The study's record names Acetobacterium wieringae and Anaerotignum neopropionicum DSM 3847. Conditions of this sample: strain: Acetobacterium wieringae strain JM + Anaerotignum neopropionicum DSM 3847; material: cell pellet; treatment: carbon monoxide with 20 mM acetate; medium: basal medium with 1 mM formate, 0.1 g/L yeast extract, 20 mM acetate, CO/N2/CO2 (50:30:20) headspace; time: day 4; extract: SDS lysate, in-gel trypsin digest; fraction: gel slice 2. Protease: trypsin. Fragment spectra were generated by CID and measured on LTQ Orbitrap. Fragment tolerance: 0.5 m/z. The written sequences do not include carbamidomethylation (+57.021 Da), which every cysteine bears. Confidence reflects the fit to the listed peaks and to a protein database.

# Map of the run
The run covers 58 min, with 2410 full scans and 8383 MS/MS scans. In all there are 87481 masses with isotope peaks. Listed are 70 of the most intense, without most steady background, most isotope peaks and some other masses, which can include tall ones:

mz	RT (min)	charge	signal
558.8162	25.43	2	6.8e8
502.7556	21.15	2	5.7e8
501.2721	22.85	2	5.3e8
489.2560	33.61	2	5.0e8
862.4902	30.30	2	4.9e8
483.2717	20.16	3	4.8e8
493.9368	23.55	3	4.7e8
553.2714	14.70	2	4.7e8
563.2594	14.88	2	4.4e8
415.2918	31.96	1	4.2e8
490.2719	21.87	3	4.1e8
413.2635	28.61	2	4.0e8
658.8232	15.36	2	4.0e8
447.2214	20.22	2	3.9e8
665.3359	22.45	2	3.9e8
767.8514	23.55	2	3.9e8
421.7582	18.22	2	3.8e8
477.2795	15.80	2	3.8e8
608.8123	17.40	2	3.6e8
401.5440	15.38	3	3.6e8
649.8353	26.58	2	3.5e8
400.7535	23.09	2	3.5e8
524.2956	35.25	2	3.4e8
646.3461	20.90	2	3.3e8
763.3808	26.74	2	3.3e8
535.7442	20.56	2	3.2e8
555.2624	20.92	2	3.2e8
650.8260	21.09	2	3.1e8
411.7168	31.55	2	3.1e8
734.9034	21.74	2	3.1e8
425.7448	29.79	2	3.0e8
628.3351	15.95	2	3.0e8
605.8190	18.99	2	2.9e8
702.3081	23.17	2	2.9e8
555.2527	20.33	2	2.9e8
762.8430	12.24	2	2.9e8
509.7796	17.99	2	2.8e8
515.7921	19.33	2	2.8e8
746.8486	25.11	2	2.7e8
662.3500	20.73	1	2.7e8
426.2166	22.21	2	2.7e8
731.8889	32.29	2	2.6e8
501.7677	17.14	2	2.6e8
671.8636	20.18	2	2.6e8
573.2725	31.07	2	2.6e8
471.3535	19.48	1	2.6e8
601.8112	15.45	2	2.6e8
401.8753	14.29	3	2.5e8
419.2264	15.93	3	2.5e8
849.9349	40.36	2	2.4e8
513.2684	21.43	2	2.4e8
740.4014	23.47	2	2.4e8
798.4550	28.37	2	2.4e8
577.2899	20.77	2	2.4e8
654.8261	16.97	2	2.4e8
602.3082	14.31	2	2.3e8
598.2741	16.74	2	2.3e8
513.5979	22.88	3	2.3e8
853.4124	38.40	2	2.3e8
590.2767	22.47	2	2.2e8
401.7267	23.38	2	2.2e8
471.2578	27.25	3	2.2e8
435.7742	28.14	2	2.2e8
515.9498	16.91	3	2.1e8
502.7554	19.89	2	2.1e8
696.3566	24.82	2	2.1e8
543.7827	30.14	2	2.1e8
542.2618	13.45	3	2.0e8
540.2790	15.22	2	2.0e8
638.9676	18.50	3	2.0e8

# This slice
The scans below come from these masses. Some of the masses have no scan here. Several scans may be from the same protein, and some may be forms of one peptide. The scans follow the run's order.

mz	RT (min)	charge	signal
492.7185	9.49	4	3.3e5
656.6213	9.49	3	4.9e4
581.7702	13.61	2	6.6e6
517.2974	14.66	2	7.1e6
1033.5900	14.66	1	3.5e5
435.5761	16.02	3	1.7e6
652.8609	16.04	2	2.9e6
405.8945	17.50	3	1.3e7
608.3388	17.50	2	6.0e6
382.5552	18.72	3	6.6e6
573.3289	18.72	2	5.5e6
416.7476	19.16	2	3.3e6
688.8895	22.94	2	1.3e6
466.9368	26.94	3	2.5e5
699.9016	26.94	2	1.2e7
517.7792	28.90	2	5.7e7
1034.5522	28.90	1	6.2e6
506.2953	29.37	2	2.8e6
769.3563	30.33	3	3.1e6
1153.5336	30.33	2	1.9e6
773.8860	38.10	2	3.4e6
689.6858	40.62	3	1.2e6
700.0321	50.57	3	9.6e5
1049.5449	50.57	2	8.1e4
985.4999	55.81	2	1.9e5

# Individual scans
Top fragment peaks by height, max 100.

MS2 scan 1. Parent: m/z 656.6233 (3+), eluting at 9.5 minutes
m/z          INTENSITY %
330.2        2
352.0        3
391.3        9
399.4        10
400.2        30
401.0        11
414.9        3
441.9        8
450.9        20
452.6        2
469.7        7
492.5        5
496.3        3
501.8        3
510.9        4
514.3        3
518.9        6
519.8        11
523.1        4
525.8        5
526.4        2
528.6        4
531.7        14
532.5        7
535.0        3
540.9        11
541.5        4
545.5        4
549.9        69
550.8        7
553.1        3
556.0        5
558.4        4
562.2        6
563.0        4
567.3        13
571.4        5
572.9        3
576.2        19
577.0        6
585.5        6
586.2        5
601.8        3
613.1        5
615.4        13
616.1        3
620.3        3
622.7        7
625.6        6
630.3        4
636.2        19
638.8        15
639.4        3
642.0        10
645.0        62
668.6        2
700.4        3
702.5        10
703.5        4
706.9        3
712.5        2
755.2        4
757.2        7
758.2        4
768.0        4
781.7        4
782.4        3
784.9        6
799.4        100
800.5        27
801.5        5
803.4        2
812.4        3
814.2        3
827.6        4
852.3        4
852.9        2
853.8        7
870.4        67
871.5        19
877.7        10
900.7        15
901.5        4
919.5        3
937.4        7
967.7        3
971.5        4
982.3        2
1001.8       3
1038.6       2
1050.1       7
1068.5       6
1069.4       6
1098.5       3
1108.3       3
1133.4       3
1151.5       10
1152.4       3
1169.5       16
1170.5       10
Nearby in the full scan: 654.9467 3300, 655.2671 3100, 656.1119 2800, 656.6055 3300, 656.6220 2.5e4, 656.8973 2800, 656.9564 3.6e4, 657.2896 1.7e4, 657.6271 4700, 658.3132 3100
Interpretation: ITADHGCDPTTPSTDHSR 99%
Assignments:
m/z 799.4: y7
m/z 549.9: y10(2+)
m/z 870.4: b8
m/z 400.2: y7(2+)
m/z 800.5: y7+i
m/z 450.9: y8(2+)
m/z 871.5: b8+i
m/z 1169.5: b11
m/z 900.7: y8
m/z 615.4: y5
m/z 567.3: a6
m/z 540.9: y10-H2O(2+)
m/z 1170.5: b11+i
m/z 702.5: y6
m/z 1151.5: b11-H2O
m/z 399.4: y3
m/z 877.7: y16(2+)
m/z 1068.5: b10
m/z 703.5: y6+i
m/z 901.5: y8+i
m/z 1098.5: y10
m/z 514.3: y4
m/z 1152.4: b11-H2O+i

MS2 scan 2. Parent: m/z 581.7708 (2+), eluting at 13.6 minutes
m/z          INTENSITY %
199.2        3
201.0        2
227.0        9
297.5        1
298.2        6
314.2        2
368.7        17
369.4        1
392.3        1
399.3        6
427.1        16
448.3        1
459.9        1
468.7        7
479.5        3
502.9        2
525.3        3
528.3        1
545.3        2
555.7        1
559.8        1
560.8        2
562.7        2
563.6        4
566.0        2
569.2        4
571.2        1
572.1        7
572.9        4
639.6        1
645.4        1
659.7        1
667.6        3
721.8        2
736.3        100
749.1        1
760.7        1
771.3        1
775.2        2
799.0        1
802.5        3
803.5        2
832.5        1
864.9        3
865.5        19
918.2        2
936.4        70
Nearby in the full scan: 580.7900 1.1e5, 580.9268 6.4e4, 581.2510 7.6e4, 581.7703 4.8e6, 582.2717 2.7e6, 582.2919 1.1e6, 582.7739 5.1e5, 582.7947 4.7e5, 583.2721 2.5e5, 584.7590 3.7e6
Interpretation: IIAEPCSCGR 99%
Assignments:
m/z 736.3: y6
m/z 936.4: y8
m/z 865.5: y7
m/z 368.7: y6(2+)
m/z 427.1: b4
m/z 227.0: b2
m/z 468.7: y8(2+)
m/z 399.3: a4
m/z 298.2: b3
m/z 199.2: a2
m/z 525.3: y9(2+)

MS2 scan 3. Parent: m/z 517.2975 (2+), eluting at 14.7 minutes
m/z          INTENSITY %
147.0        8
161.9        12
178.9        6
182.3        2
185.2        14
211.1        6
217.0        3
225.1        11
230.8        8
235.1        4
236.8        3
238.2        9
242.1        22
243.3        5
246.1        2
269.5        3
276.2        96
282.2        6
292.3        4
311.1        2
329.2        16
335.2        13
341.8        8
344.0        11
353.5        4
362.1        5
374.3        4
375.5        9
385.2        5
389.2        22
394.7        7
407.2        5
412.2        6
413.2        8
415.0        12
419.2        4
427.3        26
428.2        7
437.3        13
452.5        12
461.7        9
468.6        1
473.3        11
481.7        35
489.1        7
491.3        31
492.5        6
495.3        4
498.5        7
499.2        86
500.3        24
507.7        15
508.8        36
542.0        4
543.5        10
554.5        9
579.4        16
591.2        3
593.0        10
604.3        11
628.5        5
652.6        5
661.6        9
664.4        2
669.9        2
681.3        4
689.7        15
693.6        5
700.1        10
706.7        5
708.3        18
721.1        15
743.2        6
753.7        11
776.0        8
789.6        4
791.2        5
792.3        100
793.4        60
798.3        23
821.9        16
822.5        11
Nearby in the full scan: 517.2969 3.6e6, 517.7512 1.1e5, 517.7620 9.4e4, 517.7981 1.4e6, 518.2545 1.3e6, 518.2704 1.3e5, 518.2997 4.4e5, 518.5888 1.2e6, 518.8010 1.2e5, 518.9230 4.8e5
Interpretation: IQSTIGVSTK 98%
Assignments:
m/z 792.3: y8
m/z 793.4: y8+i
m/z 508.8: parent-H2O(2+)
m/z 491.3: y5
m/z 242.1: b2
m/z 329.2: b3
m/z 335.2: y3
m/z 473.3: y5-H2O
m/z 604.3: y6
m/z 225.1: b2-NH3
m/z 147.0: y1
m/z 413.2: b4-NH3
m/z 412.2: b4-H2O
m/z 492.5: y5+i
m/z 681.3: b7-H2O

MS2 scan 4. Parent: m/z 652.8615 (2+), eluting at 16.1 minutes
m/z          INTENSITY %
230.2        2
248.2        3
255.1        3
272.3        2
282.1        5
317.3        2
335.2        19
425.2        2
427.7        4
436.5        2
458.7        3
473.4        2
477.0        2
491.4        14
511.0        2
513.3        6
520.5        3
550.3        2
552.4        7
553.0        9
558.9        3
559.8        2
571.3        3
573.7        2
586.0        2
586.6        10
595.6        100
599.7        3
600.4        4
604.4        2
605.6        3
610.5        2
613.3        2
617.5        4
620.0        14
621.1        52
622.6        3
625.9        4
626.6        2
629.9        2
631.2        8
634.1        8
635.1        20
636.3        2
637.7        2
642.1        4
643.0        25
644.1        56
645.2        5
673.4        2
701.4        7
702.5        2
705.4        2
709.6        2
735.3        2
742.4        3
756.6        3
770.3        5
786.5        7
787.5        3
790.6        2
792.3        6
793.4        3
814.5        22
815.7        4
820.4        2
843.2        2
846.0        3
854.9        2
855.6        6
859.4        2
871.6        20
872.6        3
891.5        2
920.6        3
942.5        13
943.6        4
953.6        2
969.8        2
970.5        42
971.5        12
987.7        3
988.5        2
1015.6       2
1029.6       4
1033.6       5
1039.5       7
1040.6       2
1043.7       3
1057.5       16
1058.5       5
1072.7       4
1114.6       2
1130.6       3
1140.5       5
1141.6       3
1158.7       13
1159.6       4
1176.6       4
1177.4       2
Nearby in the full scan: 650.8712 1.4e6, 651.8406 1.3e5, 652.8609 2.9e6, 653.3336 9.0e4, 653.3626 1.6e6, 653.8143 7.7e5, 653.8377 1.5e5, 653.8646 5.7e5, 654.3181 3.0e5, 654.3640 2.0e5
Relative to scan 3, the neutral mass is about 271.13 Da heavier. Recurring here: scan 3's y3, y5 and y6. Moved by the same mass: scan 3's b2 to 513.3 (b4 here), b3 to 600.4 (b5 here).
Interpretation: DRIQSTIGVSTK 99%
Assignments:
m/z 595.6: y11(2+)
m/z 644.1: parent-H2O(2+)
m/z 970.5: b9
m/z 814.5: b7
m/z 871.6: b8
m/z 335.2: y3
m/z 1057.5: b10
m/z 491.4: y5
m/z 1158.7: b11
m/z 942.5: a9
m/z 971.5: b9+i
m/z 586.6: y11-H2O(2+)
m/z 1039.5: b10-H2O
m/z 701.4: b6
m/z 513.3: b4
m/z 1058.5: b10+i
m/z 1033.6: y10
m/z 1140.5: b11-H2O
m/z 1159.6: b11+i
m/z 600.4: b5
m/z 1029.6: a10
m/z 815.7: b7+i
m/z 255.1: b2-NH3
m/z 872.6: b8+i
m/z 248.2: y2
m/z 920.6: y9
m/z 604.4: y6
m/z 705.4: y7
m/z 230.2: y2-H2O
m/z 702.5: b6+i
m/z 473.4: y5-H2O
m/z 1015.6: y10-H2O
m/z 272.3: b2

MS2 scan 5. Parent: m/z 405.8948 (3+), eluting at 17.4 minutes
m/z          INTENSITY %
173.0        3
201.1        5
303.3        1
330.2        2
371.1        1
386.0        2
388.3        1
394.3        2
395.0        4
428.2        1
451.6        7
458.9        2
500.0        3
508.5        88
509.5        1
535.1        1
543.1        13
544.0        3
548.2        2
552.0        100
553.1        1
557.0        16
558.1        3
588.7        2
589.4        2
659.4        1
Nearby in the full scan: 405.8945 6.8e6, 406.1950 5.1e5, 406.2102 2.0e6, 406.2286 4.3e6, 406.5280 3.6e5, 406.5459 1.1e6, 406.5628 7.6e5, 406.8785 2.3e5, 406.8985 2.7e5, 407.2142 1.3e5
Interpretation: ISNLENLEKR 99%
Assignments:
m/z 552.0: y9(2+)
m/z 508.5: y8(2+)
m/z 557.0: b5
m/z 543.1: y9-H2O(2+)
m/z 451.6: y7(2+)
m/z 201.1: b2
m/z 395.0: y6(2+)
m/z 173.0: a2
m/z 558.1: b5+i
m/z 330.2: y5(2+)

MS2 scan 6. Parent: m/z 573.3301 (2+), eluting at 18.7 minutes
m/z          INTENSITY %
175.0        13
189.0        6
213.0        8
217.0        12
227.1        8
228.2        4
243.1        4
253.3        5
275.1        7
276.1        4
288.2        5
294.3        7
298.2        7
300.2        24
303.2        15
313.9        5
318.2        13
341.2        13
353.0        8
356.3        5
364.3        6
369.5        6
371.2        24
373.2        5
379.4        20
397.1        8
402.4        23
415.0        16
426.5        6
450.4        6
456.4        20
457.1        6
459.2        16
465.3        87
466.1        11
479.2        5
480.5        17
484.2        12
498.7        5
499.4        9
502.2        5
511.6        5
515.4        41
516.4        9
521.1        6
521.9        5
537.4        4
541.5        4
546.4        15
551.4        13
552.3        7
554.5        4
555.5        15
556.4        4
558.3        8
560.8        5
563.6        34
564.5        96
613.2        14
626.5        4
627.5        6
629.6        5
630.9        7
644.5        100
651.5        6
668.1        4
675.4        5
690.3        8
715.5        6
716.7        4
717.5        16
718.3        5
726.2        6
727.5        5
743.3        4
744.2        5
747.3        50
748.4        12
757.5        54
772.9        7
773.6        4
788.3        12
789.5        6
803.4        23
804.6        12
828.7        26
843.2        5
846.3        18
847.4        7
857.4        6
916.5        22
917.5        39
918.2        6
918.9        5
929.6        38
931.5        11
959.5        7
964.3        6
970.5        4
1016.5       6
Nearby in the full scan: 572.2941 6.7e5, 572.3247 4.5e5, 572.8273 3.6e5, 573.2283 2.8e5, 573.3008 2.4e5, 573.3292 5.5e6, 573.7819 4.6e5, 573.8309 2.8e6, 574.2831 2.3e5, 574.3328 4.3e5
Interpretation: SETALEIVKR 99%
Assignments:
m/z 644.5: y5
m/z 564.5: parent-H2O(2+)
m/z 465.3: y8(2+)
m/z 757.5: y6
m/z 515.4: y4
m/z 929.6: y8
m/z 828.7: y7
m/z 300.2: b3-H2O
m/z 371.2: b4-H2O
m/z 402.4: y3
m/z 379.4: y6(2+)
m/z 415.0: y7(2+)
m/z 303.2: y2
m/z 318.2: b3
m/z 175.0: y1
m/z 217.0: b2
m/z 484.2: b5-H2O
m/z 516.4: y4+i
m/z 627.5: y5-NH3
m/z 502.2: b5
m/z 626.5: y5-H2O

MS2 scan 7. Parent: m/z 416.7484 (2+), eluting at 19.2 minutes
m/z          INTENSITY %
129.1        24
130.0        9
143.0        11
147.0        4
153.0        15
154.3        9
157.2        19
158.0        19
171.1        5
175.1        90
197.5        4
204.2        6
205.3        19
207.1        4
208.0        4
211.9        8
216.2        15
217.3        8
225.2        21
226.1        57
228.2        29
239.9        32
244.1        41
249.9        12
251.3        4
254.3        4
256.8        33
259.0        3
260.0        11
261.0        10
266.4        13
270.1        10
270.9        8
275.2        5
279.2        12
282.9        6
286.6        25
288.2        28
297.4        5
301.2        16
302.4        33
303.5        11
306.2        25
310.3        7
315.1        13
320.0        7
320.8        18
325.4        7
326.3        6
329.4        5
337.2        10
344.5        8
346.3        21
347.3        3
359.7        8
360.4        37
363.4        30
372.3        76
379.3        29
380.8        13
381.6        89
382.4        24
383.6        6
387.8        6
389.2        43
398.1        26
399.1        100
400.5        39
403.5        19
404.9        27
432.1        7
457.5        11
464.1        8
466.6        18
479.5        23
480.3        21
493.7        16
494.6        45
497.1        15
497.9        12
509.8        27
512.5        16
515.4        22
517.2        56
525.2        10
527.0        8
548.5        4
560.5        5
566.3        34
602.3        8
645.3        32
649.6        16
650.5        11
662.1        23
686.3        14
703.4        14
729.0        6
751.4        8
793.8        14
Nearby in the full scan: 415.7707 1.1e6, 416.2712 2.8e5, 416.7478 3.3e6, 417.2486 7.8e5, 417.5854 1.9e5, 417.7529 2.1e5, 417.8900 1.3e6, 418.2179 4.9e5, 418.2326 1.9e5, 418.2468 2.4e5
Interpretation: unassigned

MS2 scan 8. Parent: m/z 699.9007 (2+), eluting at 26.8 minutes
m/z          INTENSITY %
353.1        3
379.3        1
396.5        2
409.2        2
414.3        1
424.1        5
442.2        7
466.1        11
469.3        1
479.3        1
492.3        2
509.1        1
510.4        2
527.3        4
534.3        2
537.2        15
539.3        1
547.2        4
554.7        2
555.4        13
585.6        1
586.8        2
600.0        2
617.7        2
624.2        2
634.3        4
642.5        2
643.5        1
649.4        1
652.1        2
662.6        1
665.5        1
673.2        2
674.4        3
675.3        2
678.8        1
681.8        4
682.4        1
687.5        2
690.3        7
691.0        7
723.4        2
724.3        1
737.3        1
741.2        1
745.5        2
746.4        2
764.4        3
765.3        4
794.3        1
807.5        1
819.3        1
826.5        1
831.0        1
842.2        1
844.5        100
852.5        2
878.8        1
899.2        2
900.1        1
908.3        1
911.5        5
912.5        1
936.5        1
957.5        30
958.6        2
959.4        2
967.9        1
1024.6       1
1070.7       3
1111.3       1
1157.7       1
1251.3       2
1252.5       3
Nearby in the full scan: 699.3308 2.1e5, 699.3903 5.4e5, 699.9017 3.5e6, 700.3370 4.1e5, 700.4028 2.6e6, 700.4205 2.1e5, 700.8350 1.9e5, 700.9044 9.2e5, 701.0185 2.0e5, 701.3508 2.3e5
Interpretation: LGASIIPISGGNTAK 99%
Assignments:
m/z 844.5: y9
m/z 957.5: y10
m/z 537.2: b6-H2O
m/z 555.4: b6
m/z 691.0: parent-H2O(2+)
m/z 442.2: b5
m/z 424.1: b5-H2O
m/z 527.3: a6
m/z 547.2: y6
m/z 765.3: b8
m/z 1252.5: b14
m/z 1070.7: y11
m/z 958.6: y10+i

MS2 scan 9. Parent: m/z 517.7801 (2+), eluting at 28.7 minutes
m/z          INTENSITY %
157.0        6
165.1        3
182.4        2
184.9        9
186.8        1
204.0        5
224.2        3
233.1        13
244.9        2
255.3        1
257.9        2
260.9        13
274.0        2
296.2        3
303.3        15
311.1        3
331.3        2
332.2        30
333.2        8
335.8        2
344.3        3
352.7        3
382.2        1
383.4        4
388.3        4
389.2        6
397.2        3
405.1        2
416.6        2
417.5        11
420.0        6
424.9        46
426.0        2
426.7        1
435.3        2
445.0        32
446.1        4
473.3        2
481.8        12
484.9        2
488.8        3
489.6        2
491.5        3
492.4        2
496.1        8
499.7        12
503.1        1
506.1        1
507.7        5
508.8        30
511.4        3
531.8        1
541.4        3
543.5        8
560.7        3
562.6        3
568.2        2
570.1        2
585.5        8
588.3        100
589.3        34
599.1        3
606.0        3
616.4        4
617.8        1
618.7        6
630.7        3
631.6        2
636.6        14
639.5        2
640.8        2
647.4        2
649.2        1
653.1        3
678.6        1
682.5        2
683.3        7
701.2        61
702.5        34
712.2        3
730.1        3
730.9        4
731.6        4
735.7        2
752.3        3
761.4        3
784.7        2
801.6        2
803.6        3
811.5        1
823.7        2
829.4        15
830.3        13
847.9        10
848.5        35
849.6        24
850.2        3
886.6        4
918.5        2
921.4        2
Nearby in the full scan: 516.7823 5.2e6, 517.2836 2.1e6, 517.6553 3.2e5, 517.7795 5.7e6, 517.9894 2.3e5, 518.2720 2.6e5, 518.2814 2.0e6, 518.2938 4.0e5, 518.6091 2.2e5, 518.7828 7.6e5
Interpretation: LDAFAALEGK 90%
Assignments:
m/z 588.3: y6
m/z 702.5: b7
m/z 508.8: parent-H2O(2+)
m/z 204.0: y2

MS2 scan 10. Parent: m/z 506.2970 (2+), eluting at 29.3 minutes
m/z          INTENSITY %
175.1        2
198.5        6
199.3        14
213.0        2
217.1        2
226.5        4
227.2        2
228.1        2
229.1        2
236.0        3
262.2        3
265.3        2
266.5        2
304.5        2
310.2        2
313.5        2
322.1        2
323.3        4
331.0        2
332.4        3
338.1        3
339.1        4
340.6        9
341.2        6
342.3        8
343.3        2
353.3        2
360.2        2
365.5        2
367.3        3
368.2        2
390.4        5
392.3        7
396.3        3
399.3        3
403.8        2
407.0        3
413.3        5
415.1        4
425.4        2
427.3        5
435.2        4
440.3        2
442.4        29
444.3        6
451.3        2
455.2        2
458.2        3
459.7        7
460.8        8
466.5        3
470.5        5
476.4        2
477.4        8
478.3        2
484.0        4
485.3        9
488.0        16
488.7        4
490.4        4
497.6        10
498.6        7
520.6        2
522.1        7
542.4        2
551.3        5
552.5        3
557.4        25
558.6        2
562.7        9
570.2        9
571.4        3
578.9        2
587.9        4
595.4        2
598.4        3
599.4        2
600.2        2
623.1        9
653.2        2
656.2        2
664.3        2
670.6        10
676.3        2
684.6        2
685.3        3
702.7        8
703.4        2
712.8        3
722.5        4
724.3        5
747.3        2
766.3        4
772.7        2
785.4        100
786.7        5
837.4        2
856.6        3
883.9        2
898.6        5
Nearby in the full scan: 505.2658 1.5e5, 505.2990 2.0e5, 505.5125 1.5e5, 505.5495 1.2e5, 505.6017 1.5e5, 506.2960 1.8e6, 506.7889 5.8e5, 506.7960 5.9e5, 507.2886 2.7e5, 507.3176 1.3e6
Interpretation: LLDIDPAVR 50%; alternatively LLDLDPAVR 50%
Assignments, taking the likeliest candidate:
m/z 785.4: y7
m/z 442.4: y4
m/z 557.4: y5
m/z 199.3: a2
m/z 670.6: y6
m/z 497.6: parent-H2O(2+)
m/z 342.3: b3
m/z 898.6: y8

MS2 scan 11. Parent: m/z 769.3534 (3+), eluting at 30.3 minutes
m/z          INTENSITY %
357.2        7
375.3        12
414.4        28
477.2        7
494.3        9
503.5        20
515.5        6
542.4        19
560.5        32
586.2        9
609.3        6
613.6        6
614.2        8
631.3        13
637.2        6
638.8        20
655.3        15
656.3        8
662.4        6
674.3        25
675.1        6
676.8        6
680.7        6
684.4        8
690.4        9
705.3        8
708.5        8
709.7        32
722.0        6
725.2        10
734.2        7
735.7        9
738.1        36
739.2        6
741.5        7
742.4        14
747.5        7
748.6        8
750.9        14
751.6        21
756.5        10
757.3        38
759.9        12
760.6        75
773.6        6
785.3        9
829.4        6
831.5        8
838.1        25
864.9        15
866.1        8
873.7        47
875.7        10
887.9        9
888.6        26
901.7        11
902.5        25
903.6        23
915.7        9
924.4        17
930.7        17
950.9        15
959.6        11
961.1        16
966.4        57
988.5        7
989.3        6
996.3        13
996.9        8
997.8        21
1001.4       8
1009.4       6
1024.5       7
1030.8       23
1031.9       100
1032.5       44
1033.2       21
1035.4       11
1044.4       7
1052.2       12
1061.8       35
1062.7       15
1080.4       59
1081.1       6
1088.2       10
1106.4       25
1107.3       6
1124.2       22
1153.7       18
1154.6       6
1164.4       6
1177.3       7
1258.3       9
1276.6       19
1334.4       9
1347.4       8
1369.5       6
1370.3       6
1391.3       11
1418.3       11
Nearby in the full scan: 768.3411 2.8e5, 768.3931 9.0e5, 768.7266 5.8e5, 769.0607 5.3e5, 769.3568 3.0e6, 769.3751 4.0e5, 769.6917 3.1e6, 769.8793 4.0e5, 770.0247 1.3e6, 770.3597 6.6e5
Interpretation: SGTGNTQEMAEAVAAGAEAGGAEVK 99%
Assignments:
m/z 760.6: y8
m/z 1080.4: b24(2+)
m/z 966.4: b22(2+)
m/z 873.7: b19(2+)
m/z 738.1: b16(2+)
m/z 709.7: b15(2+)
m/z 560.5: y6
m/z 888.6: y10
m/z 902.5: b20(2+)
m/z 1106.4: b11
m/z 1030.8: y12
m/z 638.8: b13(2+)
m/z 503.5: y5
m/z 542.4: y6-H2O
m/z 1276.6: b13
m/z 742.4: y8-H2O
m/z 631.3: y7
m/z 375.3: y3
m/z 959.6: y11 or b10-H2O
m/z 831.5: y9
m/z 747.5: a8
m/z 613.6: y7-H2O
m/z 1107.3: b11+i

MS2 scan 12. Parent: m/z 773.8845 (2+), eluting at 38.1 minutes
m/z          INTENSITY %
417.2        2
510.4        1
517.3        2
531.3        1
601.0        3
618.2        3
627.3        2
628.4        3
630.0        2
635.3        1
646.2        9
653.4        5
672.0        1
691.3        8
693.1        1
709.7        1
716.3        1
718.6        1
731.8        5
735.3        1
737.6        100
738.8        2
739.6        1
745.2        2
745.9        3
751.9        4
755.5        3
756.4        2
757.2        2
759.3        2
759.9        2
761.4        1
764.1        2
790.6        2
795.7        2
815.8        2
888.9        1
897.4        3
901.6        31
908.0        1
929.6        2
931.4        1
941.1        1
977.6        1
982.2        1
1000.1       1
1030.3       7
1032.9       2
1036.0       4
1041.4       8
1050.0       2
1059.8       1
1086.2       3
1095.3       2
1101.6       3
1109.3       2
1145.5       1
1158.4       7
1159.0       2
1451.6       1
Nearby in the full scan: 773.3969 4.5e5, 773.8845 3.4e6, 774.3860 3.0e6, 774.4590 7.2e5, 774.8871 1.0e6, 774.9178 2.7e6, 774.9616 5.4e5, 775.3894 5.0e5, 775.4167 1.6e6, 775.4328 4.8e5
Interpretation: AGIFGAEPWSENIR 99%
Assignments:
m/z 646.2: b7
m/z 1030.3: y8
m/z 1158.4: y10
m/z 653.4: y11(2+)
m/z 618.2: y5

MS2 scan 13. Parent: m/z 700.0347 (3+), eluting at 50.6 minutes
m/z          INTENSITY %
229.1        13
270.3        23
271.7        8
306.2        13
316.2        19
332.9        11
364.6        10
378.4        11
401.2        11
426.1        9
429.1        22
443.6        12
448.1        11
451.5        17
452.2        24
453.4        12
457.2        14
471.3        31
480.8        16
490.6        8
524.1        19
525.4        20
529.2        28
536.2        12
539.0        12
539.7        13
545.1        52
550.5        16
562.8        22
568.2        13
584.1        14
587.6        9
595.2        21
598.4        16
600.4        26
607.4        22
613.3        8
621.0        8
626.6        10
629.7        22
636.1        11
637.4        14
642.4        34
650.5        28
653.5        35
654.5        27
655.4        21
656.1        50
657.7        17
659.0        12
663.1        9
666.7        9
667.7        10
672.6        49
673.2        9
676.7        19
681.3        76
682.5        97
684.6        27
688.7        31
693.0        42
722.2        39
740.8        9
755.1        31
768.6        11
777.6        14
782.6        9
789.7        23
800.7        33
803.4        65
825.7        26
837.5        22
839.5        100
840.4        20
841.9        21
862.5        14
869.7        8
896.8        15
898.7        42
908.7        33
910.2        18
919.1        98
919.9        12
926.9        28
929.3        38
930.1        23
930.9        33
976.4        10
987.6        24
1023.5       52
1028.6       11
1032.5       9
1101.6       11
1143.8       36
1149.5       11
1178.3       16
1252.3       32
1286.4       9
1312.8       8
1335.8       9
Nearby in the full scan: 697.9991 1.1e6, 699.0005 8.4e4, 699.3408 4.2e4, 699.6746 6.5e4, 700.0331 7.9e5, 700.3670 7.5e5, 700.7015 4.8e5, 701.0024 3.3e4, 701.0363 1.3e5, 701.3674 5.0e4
Interpretation: KTFADLGQTISDYLELGAR 90%
Assignments:
m/z 1023.5: y9
m/z 545.1: y5
m/z 898.7: b16(2+)
m/z 841.9: b15(2+)
m/z 777.6: b14(2+)
m/z 229.1: y2-NH3
m/z 768.6: y14(2+) or b14-H2O(2+)

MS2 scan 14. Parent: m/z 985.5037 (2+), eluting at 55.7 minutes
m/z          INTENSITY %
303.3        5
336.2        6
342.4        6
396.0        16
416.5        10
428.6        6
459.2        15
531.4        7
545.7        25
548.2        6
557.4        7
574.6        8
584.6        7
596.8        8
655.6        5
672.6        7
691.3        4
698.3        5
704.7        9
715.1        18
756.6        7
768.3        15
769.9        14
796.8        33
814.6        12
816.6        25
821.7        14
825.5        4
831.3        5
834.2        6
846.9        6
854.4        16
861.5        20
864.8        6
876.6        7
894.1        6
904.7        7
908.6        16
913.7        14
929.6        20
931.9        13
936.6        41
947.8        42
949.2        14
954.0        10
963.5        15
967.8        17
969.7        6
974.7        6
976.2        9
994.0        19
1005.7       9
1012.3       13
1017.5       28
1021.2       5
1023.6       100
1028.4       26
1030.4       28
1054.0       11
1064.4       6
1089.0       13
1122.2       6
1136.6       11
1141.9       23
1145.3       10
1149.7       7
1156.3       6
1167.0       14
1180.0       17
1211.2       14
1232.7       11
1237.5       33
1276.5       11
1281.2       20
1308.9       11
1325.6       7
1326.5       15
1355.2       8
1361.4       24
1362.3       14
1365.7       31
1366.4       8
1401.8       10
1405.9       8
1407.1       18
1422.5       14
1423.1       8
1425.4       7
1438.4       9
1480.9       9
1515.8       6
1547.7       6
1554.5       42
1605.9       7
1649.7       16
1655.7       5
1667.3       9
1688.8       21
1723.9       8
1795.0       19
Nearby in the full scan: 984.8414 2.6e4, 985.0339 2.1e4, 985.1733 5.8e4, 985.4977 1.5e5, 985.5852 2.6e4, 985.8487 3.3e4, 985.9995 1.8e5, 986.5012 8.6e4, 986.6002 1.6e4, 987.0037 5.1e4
Interpretation: TFADLGQTISDYLELGAR 99%
Assignments:
m/z 1023.6: y9
m/z 947.8: b9
m/z 936.6: y8
m/z 1237.5: y11
m/z 1365.7: y12
m/z 1017.5: b10-NH3
m/z 816.6: b8-H2O
m/z 929.6: b9-H2O
m/z 861.5: y16(2+)
m/z 1649.7: b15-H2O
m/z 821.7: y7
m/z 1136.6: y10
m/z 416.5: y4
m/z 1005.7: y9-H2O
m/z 1405.9: y13-NH3
m/z 1149.7: b11
m/z 548.2: b5
m/z 303.3: y3

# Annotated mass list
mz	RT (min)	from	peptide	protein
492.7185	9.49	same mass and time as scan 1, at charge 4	ITADHGCDPTTPSTDHSR	deoB
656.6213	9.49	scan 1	ITADHGCDPTTPSTDHSR	deoB
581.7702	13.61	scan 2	IIAEPCSCGR	Phenylacetate-coenzyme A ligase (A0A1F2PG52)
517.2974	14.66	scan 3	IQSTIGVSTK	Phenylacetate-coenzyme A ligase (A0A1F2PG52)
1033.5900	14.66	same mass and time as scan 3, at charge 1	IQSTIGVSTK	Phenylacetate-coenzyme A ligase (A0A1F2PG52)
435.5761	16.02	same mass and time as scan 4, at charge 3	DRIQSTIGVSTK	Phenylacetate-coenzyme A ligase (A0A1F2PG52)
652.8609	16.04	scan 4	DRIQSTIGVSTK	Phenylacetate-coenzyme A ligase (A0A1F2PG52)
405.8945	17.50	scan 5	ISNLENLEKR	Phenylacetate-coenzyme A ligase (A0A1F2PG52)
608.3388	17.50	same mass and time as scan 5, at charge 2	ISNLENLEKR	Phenylacetate-coenzyme A ligase (A0A1F2PG52)
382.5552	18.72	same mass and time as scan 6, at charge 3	SETALEIVKR	hprK
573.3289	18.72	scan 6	SETALEIVKR	hprK
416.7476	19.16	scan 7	not assigned	-
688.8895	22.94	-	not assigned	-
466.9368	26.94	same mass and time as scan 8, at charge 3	LGASIIPISGGNTAK	Phenylacetate-coenzyme A ligase (A0A1F2PG52)
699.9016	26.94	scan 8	LGASIIPISGGNTAK	Phenylacetate-coenzyme A ligase (A0A1F2PG52)
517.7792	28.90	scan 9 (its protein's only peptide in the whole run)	LDAFAALEGK	ABC transporter substrate-binding protein (A0A1F2PE29) (rests on one peptide)
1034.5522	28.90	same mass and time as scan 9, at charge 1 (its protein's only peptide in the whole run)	LDAFAALEGK	ABC transporter substrate-binding protein (A0A1F2PE29) (rests on one peptide)
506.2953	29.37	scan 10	LLDIDPAVR (I or L uncertain)	hprK
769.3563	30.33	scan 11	SGTGNTQEMAEAVAAGAEAGGAEVK	Flavodoxin (A0A5D0WIV0)
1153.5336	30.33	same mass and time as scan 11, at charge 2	SGTGNTQEMAEAVAAGAEAGGAEVK	Flavodoxin (A0A5D0WIV0)
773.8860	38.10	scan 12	AGIFGAEPWSENIR	Phenylacetate-coenzyme A ligase (A0A1F2PG52)
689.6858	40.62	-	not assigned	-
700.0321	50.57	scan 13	KTFADLGQTISDYLELGAR	deoB
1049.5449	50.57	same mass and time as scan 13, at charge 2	KTFADLGQTISDYLELGAR	deoB
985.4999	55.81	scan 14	TFADLGQTISDYLELGAR	deoB

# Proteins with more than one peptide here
- Scans 1, 13 and 14: 3 peptides of Phosphopentomutase (deoB, A0A136WBJ8, Anaerotignum neopropionicum). These scans cover residues 323-340 and 362-380 of its 392 residues.
- Scans 2, 3, 4, 5, 8 and 12: 6 peptides of Phenylacetate-coenzyme A ligase (ACWI_22450, A0A1F2PG52). These scans cover residues 151-165, 206-219, 305-314, 384-393 and 396-407 of its 432 residues.
- Scans 6 and 10: 2 peptides of HPr kinase/phosphorylase (hprK, A0A5D0WPD7). These scans cover residues 78-86 and 175-184 of its 339 residues.